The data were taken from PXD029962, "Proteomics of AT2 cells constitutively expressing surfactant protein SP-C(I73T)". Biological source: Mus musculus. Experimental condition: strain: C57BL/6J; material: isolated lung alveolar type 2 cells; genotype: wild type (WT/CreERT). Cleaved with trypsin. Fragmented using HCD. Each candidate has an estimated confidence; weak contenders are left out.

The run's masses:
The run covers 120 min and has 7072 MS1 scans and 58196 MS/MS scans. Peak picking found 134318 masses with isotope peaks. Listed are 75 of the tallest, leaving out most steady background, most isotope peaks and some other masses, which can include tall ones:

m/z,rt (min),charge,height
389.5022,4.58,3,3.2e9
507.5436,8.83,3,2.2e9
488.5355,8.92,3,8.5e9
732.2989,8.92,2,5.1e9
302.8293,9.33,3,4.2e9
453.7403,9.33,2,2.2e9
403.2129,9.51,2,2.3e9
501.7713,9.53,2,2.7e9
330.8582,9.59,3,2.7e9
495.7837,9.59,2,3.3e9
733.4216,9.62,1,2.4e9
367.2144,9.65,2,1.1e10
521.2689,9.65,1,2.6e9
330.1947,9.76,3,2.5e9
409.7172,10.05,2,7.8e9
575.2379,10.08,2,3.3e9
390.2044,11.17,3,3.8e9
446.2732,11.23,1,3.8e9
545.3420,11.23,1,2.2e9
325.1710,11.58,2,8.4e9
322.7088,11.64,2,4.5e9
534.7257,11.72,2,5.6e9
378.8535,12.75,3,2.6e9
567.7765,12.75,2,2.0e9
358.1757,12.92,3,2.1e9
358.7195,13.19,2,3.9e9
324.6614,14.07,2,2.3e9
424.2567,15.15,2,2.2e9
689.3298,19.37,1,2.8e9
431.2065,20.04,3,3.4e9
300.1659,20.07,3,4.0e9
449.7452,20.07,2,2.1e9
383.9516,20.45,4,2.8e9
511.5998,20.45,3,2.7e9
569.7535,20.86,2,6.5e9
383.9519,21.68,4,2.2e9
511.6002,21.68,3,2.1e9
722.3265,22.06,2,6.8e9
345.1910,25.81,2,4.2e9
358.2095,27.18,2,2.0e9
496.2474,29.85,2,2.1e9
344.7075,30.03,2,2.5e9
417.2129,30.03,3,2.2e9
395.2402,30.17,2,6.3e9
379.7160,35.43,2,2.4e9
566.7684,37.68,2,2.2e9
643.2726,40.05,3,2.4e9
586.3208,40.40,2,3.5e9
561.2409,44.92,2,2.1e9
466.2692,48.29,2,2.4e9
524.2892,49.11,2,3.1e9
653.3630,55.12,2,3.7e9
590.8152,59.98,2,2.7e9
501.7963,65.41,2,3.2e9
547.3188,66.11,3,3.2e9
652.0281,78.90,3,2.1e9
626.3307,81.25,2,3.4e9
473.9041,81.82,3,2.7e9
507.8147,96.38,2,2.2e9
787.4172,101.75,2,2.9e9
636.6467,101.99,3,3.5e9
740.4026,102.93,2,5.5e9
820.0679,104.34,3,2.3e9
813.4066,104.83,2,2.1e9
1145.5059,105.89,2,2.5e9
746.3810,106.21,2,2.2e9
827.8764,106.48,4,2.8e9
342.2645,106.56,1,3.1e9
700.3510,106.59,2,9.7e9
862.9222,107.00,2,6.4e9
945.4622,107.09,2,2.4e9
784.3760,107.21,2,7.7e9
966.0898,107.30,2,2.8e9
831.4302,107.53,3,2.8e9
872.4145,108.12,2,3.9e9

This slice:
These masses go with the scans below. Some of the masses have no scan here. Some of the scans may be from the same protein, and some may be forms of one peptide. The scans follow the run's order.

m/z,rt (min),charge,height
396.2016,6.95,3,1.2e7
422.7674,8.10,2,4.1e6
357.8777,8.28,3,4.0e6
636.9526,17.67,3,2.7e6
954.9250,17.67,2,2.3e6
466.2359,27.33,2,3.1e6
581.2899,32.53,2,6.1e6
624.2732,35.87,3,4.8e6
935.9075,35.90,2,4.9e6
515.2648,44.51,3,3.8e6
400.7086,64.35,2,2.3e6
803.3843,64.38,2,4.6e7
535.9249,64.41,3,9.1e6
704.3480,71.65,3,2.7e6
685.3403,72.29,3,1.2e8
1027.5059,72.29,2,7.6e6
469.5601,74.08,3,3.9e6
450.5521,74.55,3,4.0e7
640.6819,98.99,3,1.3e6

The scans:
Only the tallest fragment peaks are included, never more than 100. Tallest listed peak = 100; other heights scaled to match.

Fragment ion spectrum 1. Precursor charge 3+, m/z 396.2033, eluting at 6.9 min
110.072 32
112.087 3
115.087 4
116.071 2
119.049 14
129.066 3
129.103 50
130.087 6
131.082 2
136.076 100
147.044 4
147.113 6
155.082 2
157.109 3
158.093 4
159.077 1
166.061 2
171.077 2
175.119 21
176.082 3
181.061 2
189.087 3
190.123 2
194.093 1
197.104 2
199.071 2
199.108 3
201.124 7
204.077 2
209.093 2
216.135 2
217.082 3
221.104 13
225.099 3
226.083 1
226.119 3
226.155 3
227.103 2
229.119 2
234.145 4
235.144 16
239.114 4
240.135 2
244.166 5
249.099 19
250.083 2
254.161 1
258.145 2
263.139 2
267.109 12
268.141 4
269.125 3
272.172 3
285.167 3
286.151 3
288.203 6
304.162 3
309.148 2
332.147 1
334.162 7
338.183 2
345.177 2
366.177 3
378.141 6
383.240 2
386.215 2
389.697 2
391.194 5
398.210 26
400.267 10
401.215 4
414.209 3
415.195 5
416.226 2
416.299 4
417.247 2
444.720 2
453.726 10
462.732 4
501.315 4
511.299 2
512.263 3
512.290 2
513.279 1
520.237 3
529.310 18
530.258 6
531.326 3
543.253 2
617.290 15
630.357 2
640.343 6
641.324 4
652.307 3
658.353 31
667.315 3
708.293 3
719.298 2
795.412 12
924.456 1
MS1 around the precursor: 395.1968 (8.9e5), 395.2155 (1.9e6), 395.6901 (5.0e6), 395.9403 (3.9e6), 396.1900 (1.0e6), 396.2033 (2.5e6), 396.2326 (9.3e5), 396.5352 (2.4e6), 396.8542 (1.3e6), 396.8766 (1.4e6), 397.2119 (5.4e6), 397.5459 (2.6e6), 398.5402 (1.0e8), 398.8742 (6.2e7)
Peak assignments: imm(H) 110.072, imm(R-NH3) 112.087, y1-H2O 129.103, y1-NH3 130.087, imm(Y) 136.076, y1 147.113, VE-CO internal 201.124, y2-H2O 226.155, VE internal 229.119, a2 235.144, EH-CO internal 239.114, y2 244.166, EH-H2O internal 249.099, RP internal 254.161, b2 263.139, EH internal 267.109, ER-H2O internal 268.141, ER internal 286.151, VEH internal 366.177, y3-NH3 383.240, y6-NH3²⁺ 389.697, y6²⁺ 398.210, y3 400.267, EER internal 415.195, y7-H2O²⁺ 453.726, y7²⁺ 462.732, y4-H2O 511.299, y8²⁺ 512.263, y4 529.310, y5-H2O 640.343, y5-NH3 641.324, y5 658.353, y6 795.412, y7 924.456
Match: YVEHEERPK
Estimated confidence: secure
Runners-up: none found

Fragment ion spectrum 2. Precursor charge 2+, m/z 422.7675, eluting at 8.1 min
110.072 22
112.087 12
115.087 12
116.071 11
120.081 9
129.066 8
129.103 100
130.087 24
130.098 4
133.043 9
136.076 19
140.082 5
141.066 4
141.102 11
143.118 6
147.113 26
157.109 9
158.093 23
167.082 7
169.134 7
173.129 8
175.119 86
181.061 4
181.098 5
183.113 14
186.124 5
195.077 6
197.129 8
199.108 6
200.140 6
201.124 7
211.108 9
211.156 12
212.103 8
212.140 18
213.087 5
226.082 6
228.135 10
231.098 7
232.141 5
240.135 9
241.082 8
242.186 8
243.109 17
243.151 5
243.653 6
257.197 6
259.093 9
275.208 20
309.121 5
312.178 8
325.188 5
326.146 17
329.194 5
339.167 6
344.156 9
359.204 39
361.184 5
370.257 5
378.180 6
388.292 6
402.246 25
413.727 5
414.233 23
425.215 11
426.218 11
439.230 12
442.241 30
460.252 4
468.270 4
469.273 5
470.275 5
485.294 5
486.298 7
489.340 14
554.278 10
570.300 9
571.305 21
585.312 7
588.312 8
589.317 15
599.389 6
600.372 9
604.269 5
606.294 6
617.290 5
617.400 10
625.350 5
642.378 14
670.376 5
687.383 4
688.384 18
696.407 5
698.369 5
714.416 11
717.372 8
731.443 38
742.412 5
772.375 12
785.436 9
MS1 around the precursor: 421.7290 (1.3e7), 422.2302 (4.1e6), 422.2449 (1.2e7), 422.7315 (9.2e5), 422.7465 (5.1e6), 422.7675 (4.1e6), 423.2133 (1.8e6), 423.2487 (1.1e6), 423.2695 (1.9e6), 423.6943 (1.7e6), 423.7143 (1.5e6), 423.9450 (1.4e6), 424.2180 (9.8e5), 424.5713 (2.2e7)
Peak assignments: y1-H2O 129.103, y1-NH3 130.087, y1 147.113, a2 200.140, b2-NH3 211.108, b2 228.135, y2-H2O 257.197, y2 275.208, b3-NH3 339.167, y3 388.292, b4-H2O 439.230, y4 489.340, y5-H2O 599.389, y5-NH3 600.372, y5 617.400, y6-NH3 714.416, y6 731.443
Match: INQTIKK
Estimated confidence: secure
Runners-up: none found
Probably mixed in: RVADQVR, charge 2, m/z 422.24; its peaks: y1 175.119, y3 402.246, b4 442.241, b5 570.300, y5 588.312, y6 687.383

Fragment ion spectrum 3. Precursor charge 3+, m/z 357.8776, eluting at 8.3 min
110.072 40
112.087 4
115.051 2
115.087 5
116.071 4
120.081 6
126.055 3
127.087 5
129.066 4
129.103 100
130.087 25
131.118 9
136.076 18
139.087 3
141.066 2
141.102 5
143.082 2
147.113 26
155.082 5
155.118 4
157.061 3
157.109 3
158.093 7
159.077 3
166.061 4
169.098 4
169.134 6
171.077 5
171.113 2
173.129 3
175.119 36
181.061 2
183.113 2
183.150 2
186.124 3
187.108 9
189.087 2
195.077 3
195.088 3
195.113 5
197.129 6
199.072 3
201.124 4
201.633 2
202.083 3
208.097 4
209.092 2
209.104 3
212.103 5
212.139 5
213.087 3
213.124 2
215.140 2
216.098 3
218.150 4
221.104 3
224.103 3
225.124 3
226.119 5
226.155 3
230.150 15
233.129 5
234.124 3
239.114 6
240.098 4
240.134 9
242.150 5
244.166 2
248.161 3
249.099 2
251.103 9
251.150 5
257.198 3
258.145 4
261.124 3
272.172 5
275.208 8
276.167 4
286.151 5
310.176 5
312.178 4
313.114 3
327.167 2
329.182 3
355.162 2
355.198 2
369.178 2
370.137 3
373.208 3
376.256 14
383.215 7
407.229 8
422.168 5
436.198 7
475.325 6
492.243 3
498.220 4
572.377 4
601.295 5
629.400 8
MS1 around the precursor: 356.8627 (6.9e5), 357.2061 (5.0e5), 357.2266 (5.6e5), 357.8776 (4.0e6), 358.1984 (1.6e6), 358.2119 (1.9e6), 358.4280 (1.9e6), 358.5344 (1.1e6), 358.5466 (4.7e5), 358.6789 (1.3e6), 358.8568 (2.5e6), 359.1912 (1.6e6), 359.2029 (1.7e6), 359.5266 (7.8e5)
Peak assignments: y1-H2O 129.103, y1-NH3 130.087, y1 147.113, b2-NH3 225.124, b2 242.150, y2-H2O 257.198, y2 275.208, b3 329.182, y3 376.256, y8-NH3²⁺ 407.229, y4 475.325, y5 572.377, y6 629.400
Match: LQSNGPVTKK
Estimated confidence: secure
Runners-up: none found

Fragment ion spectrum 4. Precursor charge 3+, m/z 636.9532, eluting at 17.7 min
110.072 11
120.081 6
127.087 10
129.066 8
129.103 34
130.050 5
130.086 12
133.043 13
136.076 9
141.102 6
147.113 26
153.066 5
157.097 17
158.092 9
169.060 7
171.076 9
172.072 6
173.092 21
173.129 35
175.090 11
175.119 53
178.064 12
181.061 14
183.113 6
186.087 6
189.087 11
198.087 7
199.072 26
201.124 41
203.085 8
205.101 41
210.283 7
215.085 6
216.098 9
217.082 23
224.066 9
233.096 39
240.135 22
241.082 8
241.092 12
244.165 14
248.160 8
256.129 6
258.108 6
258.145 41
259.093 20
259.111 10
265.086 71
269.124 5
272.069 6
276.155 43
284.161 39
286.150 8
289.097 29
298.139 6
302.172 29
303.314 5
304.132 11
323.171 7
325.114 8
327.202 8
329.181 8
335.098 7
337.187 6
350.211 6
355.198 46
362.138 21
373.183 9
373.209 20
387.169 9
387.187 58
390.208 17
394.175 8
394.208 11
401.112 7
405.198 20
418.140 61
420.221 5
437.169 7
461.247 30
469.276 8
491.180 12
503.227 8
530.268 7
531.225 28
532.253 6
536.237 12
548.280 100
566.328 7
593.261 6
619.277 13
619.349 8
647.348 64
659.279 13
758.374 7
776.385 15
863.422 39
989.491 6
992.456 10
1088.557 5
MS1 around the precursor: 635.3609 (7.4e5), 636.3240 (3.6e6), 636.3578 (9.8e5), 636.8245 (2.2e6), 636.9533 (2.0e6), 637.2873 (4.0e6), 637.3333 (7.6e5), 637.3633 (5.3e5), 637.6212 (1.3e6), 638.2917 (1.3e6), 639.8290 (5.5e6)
Peak assignments: a1 133.043, y1-NH3 158.092, y1 175.119, VSA-H2O internal 240.135, VSA internal 258.145, b2-NH3 272.069, y2-NH3 286.150, b2 289.097, y3-NH3 373.183, EVSA internal 387.187, y3 390.208, b3-NH3 401.112, b3 418.140, y4 461.247, a4 503.227, y5-H2O 530.268, b4 531.225, y5 548.280, y6 647.348, b5 659.279, y7-H2O 758.374, y7 776.385, y8 863.422, y9 992.456
Match: C(cam)QEIQNGSESEVSASQR
Estimated confidence: secure
Runners-up: none found

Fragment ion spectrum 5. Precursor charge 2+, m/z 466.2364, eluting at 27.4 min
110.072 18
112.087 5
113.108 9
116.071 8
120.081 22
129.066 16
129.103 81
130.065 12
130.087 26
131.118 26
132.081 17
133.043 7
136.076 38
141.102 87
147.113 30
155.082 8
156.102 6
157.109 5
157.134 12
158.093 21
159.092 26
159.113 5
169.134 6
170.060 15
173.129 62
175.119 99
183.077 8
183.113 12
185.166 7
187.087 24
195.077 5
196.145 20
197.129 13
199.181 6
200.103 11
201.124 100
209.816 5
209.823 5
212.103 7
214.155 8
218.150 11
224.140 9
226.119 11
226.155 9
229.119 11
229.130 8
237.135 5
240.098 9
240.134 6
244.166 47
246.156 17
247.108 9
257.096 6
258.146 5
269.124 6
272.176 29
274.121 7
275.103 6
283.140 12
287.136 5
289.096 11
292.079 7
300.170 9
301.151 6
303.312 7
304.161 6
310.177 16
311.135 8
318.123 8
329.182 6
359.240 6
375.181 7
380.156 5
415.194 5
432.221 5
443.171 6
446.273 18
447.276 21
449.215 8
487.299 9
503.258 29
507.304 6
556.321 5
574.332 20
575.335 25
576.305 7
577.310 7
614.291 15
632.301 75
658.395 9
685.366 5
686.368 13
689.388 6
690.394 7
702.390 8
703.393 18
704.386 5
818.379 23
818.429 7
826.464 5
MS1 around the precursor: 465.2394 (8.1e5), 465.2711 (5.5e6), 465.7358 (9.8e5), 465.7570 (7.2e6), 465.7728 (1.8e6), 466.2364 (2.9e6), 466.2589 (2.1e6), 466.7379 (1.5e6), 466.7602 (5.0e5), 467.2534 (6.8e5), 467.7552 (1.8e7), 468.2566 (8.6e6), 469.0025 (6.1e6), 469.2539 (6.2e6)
Peak assignments: imm(R-NH3) 112.087, y1-H2O 157.109, y1-NH3 158.093, imm(W) 159.092, y1 175.119, a2 272.176, y2-NH3 287.136, b2 300.170, y2 304.161, y3-NH3 415.194, y3 432.221, y4 503.258, y5-H2O 614.291, y5 632.301, y6 818.379
Match: LWEAQER
Estimated confidence: secure
Runners-up: none found

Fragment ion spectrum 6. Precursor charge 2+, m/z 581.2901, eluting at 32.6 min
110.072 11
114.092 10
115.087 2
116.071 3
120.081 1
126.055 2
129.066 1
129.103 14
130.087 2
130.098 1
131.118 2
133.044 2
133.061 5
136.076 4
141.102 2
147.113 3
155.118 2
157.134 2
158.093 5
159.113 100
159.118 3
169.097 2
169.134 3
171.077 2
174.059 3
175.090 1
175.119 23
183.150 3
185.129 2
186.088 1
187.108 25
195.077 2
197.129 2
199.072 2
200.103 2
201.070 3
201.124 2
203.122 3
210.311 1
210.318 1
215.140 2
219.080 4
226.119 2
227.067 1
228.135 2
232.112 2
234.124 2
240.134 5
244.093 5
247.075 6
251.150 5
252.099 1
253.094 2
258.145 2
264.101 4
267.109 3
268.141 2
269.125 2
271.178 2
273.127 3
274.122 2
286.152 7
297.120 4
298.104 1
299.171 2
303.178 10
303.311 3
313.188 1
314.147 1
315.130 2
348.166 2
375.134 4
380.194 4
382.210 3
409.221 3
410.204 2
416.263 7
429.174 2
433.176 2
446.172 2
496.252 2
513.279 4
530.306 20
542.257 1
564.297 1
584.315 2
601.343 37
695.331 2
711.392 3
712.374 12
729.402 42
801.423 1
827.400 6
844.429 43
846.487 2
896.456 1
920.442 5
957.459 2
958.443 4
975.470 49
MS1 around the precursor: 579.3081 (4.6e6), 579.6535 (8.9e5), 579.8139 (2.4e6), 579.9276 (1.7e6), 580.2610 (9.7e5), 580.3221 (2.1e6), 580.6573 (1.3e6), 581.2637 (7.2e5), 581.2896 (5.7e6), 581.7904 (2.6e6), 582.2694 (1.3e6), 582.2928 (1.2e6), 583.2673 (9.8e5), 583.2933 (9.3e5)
Peak assignments: y1-NH3 158.093, a2 159.113, b2-H2O 169.097, y1 175.119, AN internal 186.088, b2 187.108, QA internal 200.103, MD-CO internal 219.080, NL internal 228.135, DQ internal 244.093, MD internal 247.075, y2-NH3 286.152, ANL internal 299.171, y2 303.178, QAN internal 314.147, DQA internal 315.130, MDQ internal 375.134, y3 416.263, DQAN internal 429.174, b4 433.176, MDQA internal 446.172, y4-NH3 513.279, y4 530.306, y5-NH3 584.315, y5 601.343, y6-NH3 712.374, y6 729.402, y7-NH3 827.400, y7 844.429, y8-H2O 957.459, y8-NH3 958.443, y8 975.470
Match: SVMDQANLQR
Estimated confidence: secure
Runners-up: none found

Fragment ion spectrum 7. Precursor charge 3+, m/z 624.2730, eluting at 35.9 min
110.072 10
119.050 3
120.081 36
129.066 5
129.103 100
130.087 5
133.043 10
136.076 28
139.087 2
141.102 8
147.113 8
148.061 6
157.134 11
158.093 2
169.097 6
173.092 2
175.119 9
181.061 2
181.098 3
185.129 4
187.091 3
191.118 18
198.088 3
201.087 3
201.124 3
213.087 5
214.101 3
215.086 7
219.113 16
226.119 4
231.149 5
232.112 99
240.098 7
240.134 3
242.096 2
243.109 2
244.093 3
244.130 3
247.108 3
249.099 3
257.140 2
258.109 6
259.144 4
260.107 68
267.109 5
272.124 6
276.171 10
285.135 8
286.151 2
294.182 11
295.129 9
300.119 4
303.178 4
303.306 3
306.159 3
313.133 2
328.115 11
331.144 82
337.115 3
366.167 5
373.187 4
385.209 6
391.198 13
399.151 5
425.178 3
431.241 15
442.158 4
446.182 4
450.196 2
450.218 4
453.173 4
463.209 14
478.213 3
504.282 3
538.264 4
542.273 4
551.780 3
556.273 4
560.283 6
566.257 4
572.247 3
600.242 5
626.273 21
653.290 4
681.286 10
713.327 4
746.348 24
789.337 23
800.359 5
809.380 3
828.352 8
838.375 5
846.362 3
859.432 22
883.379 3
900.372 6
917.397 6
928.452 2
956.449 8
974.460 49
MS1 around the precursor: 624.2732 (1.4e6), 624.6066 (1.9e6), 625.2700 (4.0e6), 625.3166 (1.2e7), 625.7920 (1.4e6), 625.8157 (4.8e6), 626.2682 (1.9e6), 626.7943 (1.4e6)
Peak assignments: imm(C(cam)) 133.043, imm(Y) 136.076, a2 157.134, y1-NH3 158.093, y1 175.119, b2 185.129, y2-NH3 286.151, y2 303.178, PDD internal 328.115, PDDA internal 399.151, NPDD internal 442.158, y3-NH3 446.182, y3 463.209, b5-H2O 538.264, b5 556.273, y4 626.273, y5 789.337, b8 883.379, y6 917.397
Match: ALEQNPDDAQYYC(cam)QR
Estimated confidence: secure
Runners-up: none found

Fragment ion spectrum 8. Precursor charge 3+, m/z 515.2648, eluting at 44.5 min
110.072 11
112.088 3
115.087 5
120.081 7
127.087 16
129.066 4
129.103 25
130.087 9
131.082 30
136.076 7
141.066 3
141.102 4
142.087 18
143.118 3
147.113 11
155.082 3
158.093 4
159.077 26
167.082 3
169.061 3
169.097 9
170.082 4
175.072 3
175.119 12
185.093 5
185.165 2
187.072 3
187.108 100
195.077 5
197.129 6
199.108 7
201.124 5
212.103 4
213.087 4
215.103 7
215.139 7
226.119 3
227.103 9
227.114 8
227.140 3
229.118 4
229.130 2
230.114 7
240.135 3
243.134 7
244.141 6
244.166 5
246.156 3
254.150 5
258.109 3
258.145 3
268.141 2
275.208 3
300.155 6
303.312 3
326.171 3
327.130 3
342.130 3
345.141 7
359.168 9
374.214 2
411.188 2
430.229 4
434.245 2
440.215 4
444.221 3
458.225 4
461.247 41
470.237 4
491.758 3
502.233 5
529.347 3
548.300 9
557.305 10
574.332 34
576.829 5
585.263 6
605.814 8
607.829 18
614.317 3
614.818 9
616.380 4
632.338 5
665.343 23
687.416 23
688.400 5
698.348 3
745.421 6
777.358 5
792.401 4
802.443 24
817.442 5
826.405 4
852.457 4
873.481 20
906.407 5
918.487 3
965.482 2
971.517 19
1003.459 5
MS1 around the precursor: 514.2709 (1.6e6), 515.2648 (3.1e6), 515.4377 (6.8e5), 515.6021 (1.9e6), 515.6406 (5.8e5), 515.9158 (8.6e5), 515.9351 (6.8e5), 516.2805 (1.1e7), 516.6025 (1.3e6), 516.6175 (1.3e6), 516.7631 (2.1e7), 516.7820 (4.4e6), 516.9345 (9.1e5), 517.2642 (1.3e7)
Peak assignments: imm(R-NH3) 112.088, a2 187.108, b2 215.103, DSR internal 359.168, SRPE internal 470.237, y10²⁺ 607.829, y5 632.338, y11²⁺ 665.343, y6 745.421, y8 971.517
Match: DVDSRPEIQRLDT
Estimated confidence: probable
Runners-up: none found

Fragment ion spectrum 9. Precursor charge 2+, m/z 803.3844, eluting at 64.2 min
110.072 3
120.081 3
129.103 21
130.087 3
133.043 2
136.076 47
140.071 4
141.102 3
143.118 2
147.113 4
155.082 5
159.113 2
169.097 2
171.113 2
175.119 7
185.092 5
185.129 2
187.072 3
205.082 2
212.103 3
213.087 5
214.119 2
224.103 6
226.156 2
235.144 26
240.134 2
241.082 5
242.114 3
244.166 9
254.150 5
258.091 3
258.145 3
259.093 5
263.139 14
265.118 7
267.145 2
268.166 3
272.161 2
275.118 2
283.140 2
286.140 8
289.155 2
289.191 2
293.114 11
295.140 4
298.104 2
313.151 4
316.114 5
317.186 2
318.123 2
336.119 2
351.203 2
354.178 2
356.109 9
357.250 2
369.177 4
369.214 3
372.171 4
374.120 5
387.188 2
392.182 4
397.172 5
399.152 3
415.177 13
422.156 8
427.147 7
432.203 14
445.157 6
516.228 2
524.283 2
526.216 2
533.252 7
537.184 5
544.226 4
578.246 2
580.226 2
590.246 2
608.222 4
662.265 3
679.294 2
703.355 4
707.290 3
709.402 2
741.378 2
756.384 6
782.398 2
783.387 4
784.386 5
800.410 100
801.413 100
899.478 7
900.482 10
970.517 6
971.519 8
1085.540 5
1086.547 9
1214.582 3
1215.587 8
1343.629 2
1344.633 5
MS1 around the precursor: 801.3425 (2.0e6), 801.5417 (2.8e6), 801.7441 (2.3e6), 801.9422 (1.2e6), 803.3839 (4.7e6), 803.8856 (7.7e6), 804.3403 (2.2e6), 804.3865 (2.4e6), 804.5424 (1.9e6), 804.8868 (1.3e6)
Peak assignments: imm(C(cam)) 133.043, imm(Y) 136.076, y1 175.119, a2 235.144, VPG internal 254.150, b2 263.139, AVP internal 268.166, GLT internal 272.161, DAV internal 286.140, EDA-H2O internal 298.104, EDA internal 316.114, y2-NH3 318.123, EED-H2O internal 356.109, PGLT internal 369.214, EED internal 374.120, b3 392.182, y3-NH3 415.177, YEE internal 422.156, y3 432.203, EEDA internal 445.157, y4-NH3 516.228, y4 533.252, YEED internal 537.184, a6 679.294, y6 703.355, b6 707.290, y7-H2O 782.398, y7-NH3 783.387, y7 800.410, y7 13C 801.413, y8 899.478, y9 970.517, y10 1085.540, y11 1214.582, y12 1343.629
Match: VYEEDAVPGLTPC(cam)R
Estimated confidence: secure
Runners-up: none found

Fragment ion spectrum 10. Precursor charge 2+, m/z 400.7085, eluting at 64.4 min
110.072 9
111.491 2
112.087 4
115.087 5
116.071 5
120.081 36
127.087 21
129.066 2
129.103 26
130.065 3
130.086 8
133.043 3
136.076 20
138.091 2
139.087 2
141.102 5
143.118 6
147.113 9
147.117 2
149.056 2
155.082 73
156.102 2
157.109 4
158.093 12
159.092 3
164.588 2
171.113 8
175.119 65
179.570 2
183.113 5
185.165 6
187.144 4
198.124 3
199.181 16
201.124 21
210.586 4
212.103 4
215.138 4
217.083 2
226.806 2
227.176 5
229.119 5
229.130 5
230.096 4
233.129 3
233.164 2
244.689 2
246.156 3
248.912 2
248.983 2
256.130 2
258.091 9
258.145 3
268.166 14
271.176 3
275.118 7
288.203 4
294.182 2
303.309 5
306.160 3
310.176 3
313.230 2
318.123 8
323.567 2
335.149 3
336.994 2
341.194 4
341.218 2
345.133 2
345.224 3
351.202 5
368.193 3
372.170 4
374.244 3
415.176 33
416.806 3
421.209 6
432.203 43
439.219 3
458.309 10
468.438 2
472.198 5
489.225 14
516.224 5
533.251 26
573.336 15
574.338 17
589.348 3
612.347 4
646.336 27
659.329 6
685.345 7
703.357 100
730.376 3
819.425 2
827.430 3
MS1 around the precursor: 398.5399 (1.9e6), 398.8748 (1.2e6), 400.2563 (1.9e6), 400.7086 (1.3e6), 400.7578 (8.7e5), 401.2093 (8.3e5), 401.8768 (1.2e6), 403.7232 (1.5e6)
Against scan 9, this peptide measures about 805.35 Da lighter. The two peak together, so the shorter may have broken off the longer in the ion source. Recurring here: that scan's y1, y3, y4 and y6.
Peak assignments: imm(R-NH3) 112.087, a2 127.087, imm(C(cam)) 133.043, GL-CO internal 143.118, b2 155.082, y1-H2O 157.109, y1-NH3 158.093, GL internal 171.113, y1 175.119, LT-CO internal 187.144, LT internal 215.138, PC(cam)-CO internal 230.096, PC(cam) internal 258.091, b3 268.166, y2-NH3 318.123, y2 335.149, b4-H2O 351.202, y3-NH3 415.176, y3 432.203, y4-NH3 516.224, y4 533.251, y5 646.336, y6-H2O 685.345, y6 703.357
Match: PGLTPC(cam)R
Estimated confidence: secure
Runners-up: none found

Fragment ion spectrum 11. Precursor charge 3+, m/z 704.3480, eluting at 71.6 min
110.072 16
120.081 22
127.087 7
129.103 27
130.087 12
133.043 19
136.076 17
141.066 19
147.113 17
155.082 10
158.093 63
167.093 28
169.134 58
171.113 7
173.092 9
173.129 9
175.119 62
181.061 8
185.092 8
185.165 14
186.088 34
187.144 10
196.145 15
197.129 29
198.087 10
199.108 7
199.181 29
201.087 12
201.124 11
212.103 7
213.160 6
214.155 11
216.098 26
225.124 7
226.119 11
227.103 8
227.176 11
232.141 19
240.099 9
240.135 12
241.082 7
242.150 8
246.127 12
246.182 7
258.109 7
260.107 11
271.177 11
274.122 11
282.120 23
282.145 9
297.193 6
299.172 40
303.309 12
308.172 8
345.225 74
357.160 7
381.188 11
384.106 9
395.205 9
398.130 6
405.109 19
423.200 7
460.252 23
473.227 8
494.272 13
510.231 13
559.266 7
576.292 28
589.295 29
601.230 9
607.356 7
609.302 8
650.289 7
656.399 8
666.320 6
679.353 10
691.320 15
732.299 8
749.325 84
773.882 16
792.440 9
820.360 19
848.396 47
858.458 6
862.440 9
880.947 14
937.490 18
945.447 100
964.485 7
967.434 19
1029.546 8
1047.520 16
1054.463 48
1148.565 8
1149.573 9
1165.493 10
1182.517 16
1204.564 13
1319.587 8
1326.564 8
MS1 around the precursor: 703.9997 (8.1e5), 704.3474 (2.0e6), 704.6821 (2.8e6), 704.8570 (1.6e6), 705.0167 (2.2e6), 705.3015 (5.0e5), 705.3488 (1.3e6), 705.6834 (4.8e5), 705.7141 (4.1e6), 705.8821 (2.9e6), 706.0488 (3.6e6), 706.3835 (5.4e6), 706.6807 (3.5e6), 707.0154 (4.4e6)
Peak assignments: imm(H) 110.072, imm(C(cam)) 133.043, a2 158.093, PV-CO internal 169.134, IG internal 171.113, y1 175.119, LV-CO internal 185.165, b2 186.088, PV internal 197.129, TP internal 199.108, LV internal 213.160, y2 232.141, VC(cam) internal 260.107, a3 271.177, SH(cam) internal 282.120, b3-NH3 282.145, b3 299.172, H(cam)L internal 308.172, y3 345.225, PVC(cam) internal 357.160, VSH(cam) internal 381.188, SH(cam)L internal 395.205, C(cam)ED internal 405.109, H(cam)LD internal 423.200, y4 460.252, y8²⁺ 473.227, LVSH(cam) internal 494.272, SH(cam)LD internal 510.231, y5 589.295, PVC(cam)ED internal 601.230, b6 679.353, y6-NH3 732.299, y6 749.325, b7 792.440, y7 848.396, y8 945.447, b9 964.485, b10-H2O 1047.520, b11-H2O 1148.565, b11-H2O 13C 1149.573, y11 1204.564, y12 1319.587
Match: NALVSH(cam)LDGTTPVC(cam)EDIGR
Estimated confidence: favoured
Runners-up: none found

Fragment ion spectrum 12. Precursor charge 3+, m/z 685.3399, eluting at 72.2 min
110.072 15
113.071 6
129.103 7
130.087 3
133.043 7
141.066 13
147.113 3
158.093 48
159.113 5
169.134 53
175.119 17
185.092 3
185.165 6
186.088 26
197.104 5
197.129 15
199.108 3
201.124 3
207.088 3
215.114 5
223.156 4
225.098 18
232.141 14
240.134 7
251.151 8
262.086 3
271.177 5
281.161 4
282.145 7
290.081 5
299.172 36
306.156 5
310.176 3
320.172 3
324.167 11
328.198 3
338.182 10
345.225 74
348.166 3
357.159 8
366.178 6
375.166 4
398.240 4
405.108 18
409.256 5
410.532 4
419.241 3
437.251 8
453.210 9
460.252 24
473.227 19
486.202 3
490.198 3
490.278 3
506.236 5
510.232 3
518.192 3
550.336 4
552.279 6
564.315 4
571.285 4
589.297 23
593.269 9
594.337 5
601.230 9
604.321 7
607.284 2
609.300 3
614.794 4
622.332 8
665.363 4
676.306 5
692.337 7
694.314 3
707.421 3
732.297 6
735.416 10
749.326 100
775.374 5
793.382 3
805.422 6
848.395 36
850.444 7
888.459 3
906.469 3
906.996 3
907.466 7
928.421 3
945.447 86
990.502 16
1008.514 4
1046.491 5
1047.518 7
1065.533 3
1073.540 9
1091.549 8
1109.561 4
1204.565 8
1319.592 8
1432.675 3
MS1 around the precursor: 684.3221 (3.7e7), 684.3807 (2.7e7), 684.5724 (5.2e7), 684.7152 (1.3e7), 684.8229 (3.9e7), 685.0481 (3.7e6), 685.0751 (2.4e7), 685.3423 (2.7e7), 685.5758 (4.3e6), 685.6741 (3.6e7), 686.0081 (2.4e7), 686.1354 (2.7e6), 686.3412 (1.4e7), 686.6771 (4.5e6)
Peak assignments: imm(H) 110.072, imm(C(cam)) 133.043, a2 158.093, PV-CO internal 169.134, y1 175.119, b2 186.088, SH-CO internal 197.104, PV internal 197.129, TP internal 199.108, SH-H2O internal 207.088, y2-NH3 215.114, HL-CO internal 223.156, SH internal 225.098, y2 232.141, HL internal 251.151, C(cam)E-CO internal 262.086, a3 271.177, b3-H2O 281.161, b3-NH3 282.145, C(cam)E internal 290.081, b3 299.172, VSH-H2O internal 306.156, SHL-H2O internal 320.172, VSH internal 324.167, y3-NH3 328.198, SHL internal 338.182, y3 345.225, PVC(cam) internal 357.159, HLD internal 366.178, y6²⁺ 375.166, b4 398.240, C(cam)ED internal 405.108, LVSH internal 437.251, SHLD internal 453.210, y4 460.252, y8²⁺ 473.227, PVC(cam)E internal 486.202, C(cam)EDI internal 518.192, y5-H2O 571.285, y5 589.297, a6 594.337, PVC(cam)ED internal 601.230, b6-H2O 604.321, b6 622.332, a7 707.421, y6-NH3 732.297, b7 735.416, y6 749.326, y7 848.395, b8 850.444, b9 907.466, y8-NH3 928.421, y8 945.447, b10-H2O 990.502, b10 1008.514, y9 1046.491, b11-H2O 1091.549, b11 1109.561, y11 1204.565, y12 1319.592, y13 1432.675
Match: NALVSHLDGTTPVC(cam)EDIGR
Estimated confidence: secure
Runners-up: none found

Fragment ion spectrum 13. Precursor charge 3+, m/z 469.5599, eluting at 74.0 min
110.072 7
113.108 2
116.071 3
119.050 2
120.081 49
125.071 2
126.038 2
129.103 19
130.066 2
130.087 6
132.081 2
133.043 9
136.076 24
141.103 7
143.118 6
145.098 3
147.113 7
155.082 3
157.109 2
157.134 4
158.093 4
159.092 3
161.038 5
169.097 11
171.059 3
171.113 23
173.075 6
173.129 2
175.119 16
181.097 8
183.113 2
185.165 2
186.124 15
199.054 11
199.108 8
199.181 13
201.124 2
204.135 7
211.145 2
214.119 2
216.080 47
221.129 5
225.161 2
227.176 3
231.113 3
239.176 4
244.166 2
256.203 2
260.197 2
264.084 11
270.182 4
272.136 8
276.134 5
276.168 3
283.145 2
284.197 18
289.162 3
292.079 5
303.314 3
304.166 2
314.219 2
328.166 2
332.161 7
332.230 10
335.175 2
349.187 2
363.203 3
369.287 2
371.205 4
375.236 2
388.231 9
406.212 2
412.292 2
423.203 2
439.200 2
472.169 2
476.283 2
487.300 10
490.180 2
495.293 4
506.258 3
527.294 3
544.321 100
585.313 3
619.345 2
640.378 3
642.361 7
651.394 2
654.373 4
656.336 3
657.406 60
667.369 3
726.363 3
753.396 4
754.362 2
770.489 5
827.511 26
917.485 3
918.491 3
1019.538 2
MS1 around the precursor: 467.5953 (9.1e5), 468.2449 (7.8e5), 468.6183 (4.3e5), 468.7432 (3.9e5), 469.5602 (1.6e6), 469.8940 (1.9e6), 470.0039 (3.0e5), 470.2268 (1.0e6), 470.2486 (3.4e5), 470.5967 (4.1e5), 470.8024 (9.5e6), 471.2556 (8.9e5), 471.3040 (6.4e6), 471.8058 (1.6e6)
Peak assignments: imm(F) 120.081, y1-H2O 129.103, y1-NH3 130.087, a1 133.043, imm(Y) 136.076, y1 147.113, a2 264.084, b2 292.079, y2-H2O 314.219, y2 332.230, b4-H2O 472.169, b4 490.180, y3 495.293, y4 642.361, y5-NH3 753.396, y6 917.485, y6 13C 918.491
Match: C(cam)MPTFQFYK(cam)K
Estimated confidence: favoured
Runners-up: none found

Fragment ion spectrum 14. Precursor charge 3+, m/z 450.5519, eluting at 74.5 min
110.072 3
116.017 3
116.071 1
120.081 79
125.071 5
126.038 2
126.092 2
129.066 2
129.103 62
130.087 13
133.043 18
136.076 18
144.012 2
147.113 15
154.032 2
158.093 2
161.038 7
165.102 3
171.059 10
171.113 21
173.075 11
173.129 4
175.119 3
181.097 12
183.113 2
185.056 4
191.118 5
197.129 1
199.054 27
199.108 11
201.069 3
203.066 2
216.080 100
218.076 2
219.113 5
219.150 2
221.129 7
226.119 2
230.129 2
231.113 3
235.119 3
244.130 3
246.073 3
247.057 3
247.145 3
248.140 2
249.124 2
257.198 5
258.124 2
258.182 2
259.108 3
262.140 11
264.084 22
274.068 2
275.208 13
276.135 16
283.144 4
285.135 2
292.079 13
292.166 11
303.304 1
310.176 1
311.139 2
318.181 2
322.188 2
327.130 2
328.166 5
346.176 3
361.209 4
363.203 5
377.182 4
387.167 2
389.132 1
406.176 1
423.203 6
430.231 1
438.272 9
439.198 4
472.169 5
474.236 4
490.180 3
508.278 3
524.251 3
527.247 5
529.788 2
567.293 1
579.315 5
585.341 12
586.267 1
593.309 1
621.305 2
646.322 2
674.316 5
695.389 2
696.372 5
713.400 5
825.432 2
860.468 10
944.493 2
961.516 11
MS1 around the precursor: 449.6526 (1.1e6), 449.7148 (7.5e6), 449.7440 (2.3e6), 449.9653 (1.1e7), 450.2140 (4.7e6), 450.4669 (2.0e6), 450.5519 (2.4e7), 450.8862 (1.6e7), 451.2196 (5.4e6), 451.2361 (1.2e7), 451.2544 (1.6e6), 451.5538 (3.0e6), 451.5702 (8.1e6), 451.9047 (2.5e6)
Peak assignments: imm(F) 120.081, y1-H2O 129.103, y1-NH3 130.087, a1 133.043, imm(Y) 136.076, y1 147.113, y2-H2O 257.198, y2-NH3 258.182, a2 264.084, b2-H2O 274.068, y2 275.208, b2 292.079, PTF-H2O internal 328.166, PTF internal 346.176, TFQ internal 377.182, b3 389.132, FQF internal 423.203, y3 438.272, QFY internal 439.198, b4-H2O 472.169, PTFQ internal 474.236, b4 490.180, TFQF internal 524.251, y8²⁺ 529.788, QFYK internal 567.293, y4 585.341, FQFY internal 586.267, PTFQF internal 621.305, y5-NH3 696.372, y5 713.400, y6 860.468, y7-NH3 944.493, y7 961.516
Match: C(cam)MPTFQFYKK
Estimated confidence: secure
Runners-up: none found

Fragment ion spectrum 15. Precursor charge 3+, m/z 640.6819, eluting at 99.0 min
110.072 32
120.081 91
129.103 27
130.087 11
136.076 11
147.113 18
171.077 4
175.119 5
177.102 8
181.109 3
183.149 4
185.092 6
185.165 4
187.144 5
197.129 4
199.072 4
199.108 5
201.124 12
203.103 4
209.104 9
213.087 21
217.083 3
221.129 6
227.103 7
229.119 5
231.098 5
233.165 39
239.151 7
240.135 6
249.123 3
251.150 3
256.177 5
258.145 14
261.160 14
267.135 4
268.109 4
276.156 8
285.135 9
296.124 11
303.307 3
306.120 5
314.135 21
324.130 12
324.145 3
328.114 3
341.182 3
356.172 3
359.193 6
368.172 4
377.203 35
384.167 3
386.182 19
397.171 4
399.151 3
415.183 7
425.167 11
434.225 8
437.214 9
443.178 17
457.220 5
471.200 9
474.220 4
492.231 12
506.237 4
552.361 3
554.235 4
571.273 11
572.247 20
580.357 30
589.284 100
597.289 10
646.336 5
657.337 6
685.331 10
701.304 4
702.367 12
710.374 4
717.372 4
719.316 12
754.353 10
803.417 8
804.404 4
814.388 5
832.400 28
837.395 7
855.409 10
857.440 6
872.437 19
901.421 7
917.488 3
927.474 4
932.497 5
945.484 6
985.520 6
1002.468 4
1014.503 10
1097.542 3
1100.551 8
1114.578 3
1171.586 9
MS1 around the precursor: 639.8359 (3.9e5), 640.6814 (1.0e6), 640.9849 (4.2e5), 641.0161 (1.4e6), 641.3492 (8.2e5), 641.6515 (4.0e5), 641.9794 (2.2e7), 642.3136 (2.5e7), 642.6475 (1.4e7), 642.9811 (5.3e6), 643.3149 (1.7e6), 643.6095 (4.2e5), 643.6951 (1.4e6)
Peak assignments: b2-NH3²⁺ 120.081, y1-H2O 129.103, y1-NH3 130.087, imm(Y) 136.076, y1 147.113, y4-NH3²⁺ 209.104, b2-NH3 239.151, b2 256.177, y2-H2O 258.145, y2 276.156, y3-H2O 359.193, y3 377.203, y4 434.225, a5 552.361, b5 580.357, y5 597.289, y6 710.374, y7 857.440, b9-H2O 932.497, y10-NH3 1097.542, y10 1114.578
Match: VRPLNPEGSLFLYGTEK
Estimated confidence: secure
Runners-up: none found

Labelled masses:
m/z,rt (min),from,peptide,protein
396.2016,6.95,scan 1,YVEHEERPK,Hspa4l
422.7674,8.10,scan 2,INQTIKK,Hspa4l
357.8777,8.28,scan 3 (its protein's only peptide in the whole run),LQSNGPVTKK,Nolc1 (rests on one peptide)
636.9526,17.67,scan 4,C(cam)QEIQNGSESEVSASQR,Sugt1
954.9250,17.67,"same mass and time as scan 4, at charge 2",C(cam)QEIQNGSESEVSASQR,Sugt1
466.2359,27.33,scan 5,LWEAQER,Cdc42bpg
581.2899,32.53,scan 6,SVMDQANLQR,Hspa4l
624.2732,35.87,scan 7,ALEQNPDDAQYYC(cam)QR,Sugt1
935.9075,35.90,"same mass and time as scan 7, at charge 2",ALEQNPDDAQYYC(cam)QR,Sugt1
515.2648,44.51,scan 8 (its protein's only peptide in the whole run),DVDSRPEIQRLDT,Cmtm4 (rests on one peptide)
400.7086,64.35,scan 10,PGLTPC(cam)R,Uqcrc1
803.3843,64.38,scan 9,VYEEDAVPGLTPC(cam)R,Uqcrc1
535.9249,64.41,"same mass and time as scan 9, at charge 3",VYEEDAVPGLTPC(cam)R,Uqcrc1
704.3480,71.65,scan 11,NALVSH(cam)LDGTTPVC(cam)EDIGR (uncertain),"Uqcrc1, if the peptide is right"
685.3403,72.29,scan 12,NALVSHLDGTTPVC(cam)EDIGR,Uqcrc1
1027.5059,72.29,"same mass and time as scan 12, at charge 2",NALVSHLDGTTPVC(cam)EDIGR,Uqcrc1
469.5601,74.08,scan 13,C(cam)MPTFQFYK(cam)K (uncertain),"Txn, if the peptide is right"
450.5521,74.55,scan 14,C(cam)MPTFQFYKK,Txn
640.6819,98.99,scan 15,VRPLNPEGSLFLYGTEK,Cdc42bpg

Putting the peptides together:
- Scans 1, 2 and 6: 3 peptides of Heat shock 70 kDa protein 4L (Hspa4l, P48722). These scans cover residues 323-332, 568-574 and 692-700 of its 838 residues.
- Scans 4 and 7: 2 peptides of Protein SGT1 homolog (Sugt1, Q9CX34). These scans cover residues 37-51 and 122-138 of its 336 residues.
- Scans 5 and 15: 2 peptides of Serine/threonine-protein kinase MRCK gamma (Cdc42bpg, Q80UW5). These scans cover residues 527-533 and 1355-1371 of its 1551 residues.
- Scans 9, 10 and 12: 3 peptides of Cytochrome b-c1 complex subunit 1, mitochondrial (Uqcrc1, Q9CZ13). These scans cover residues 256-269 and 397-415 of its 480 residues. Scan 11 may belong here too.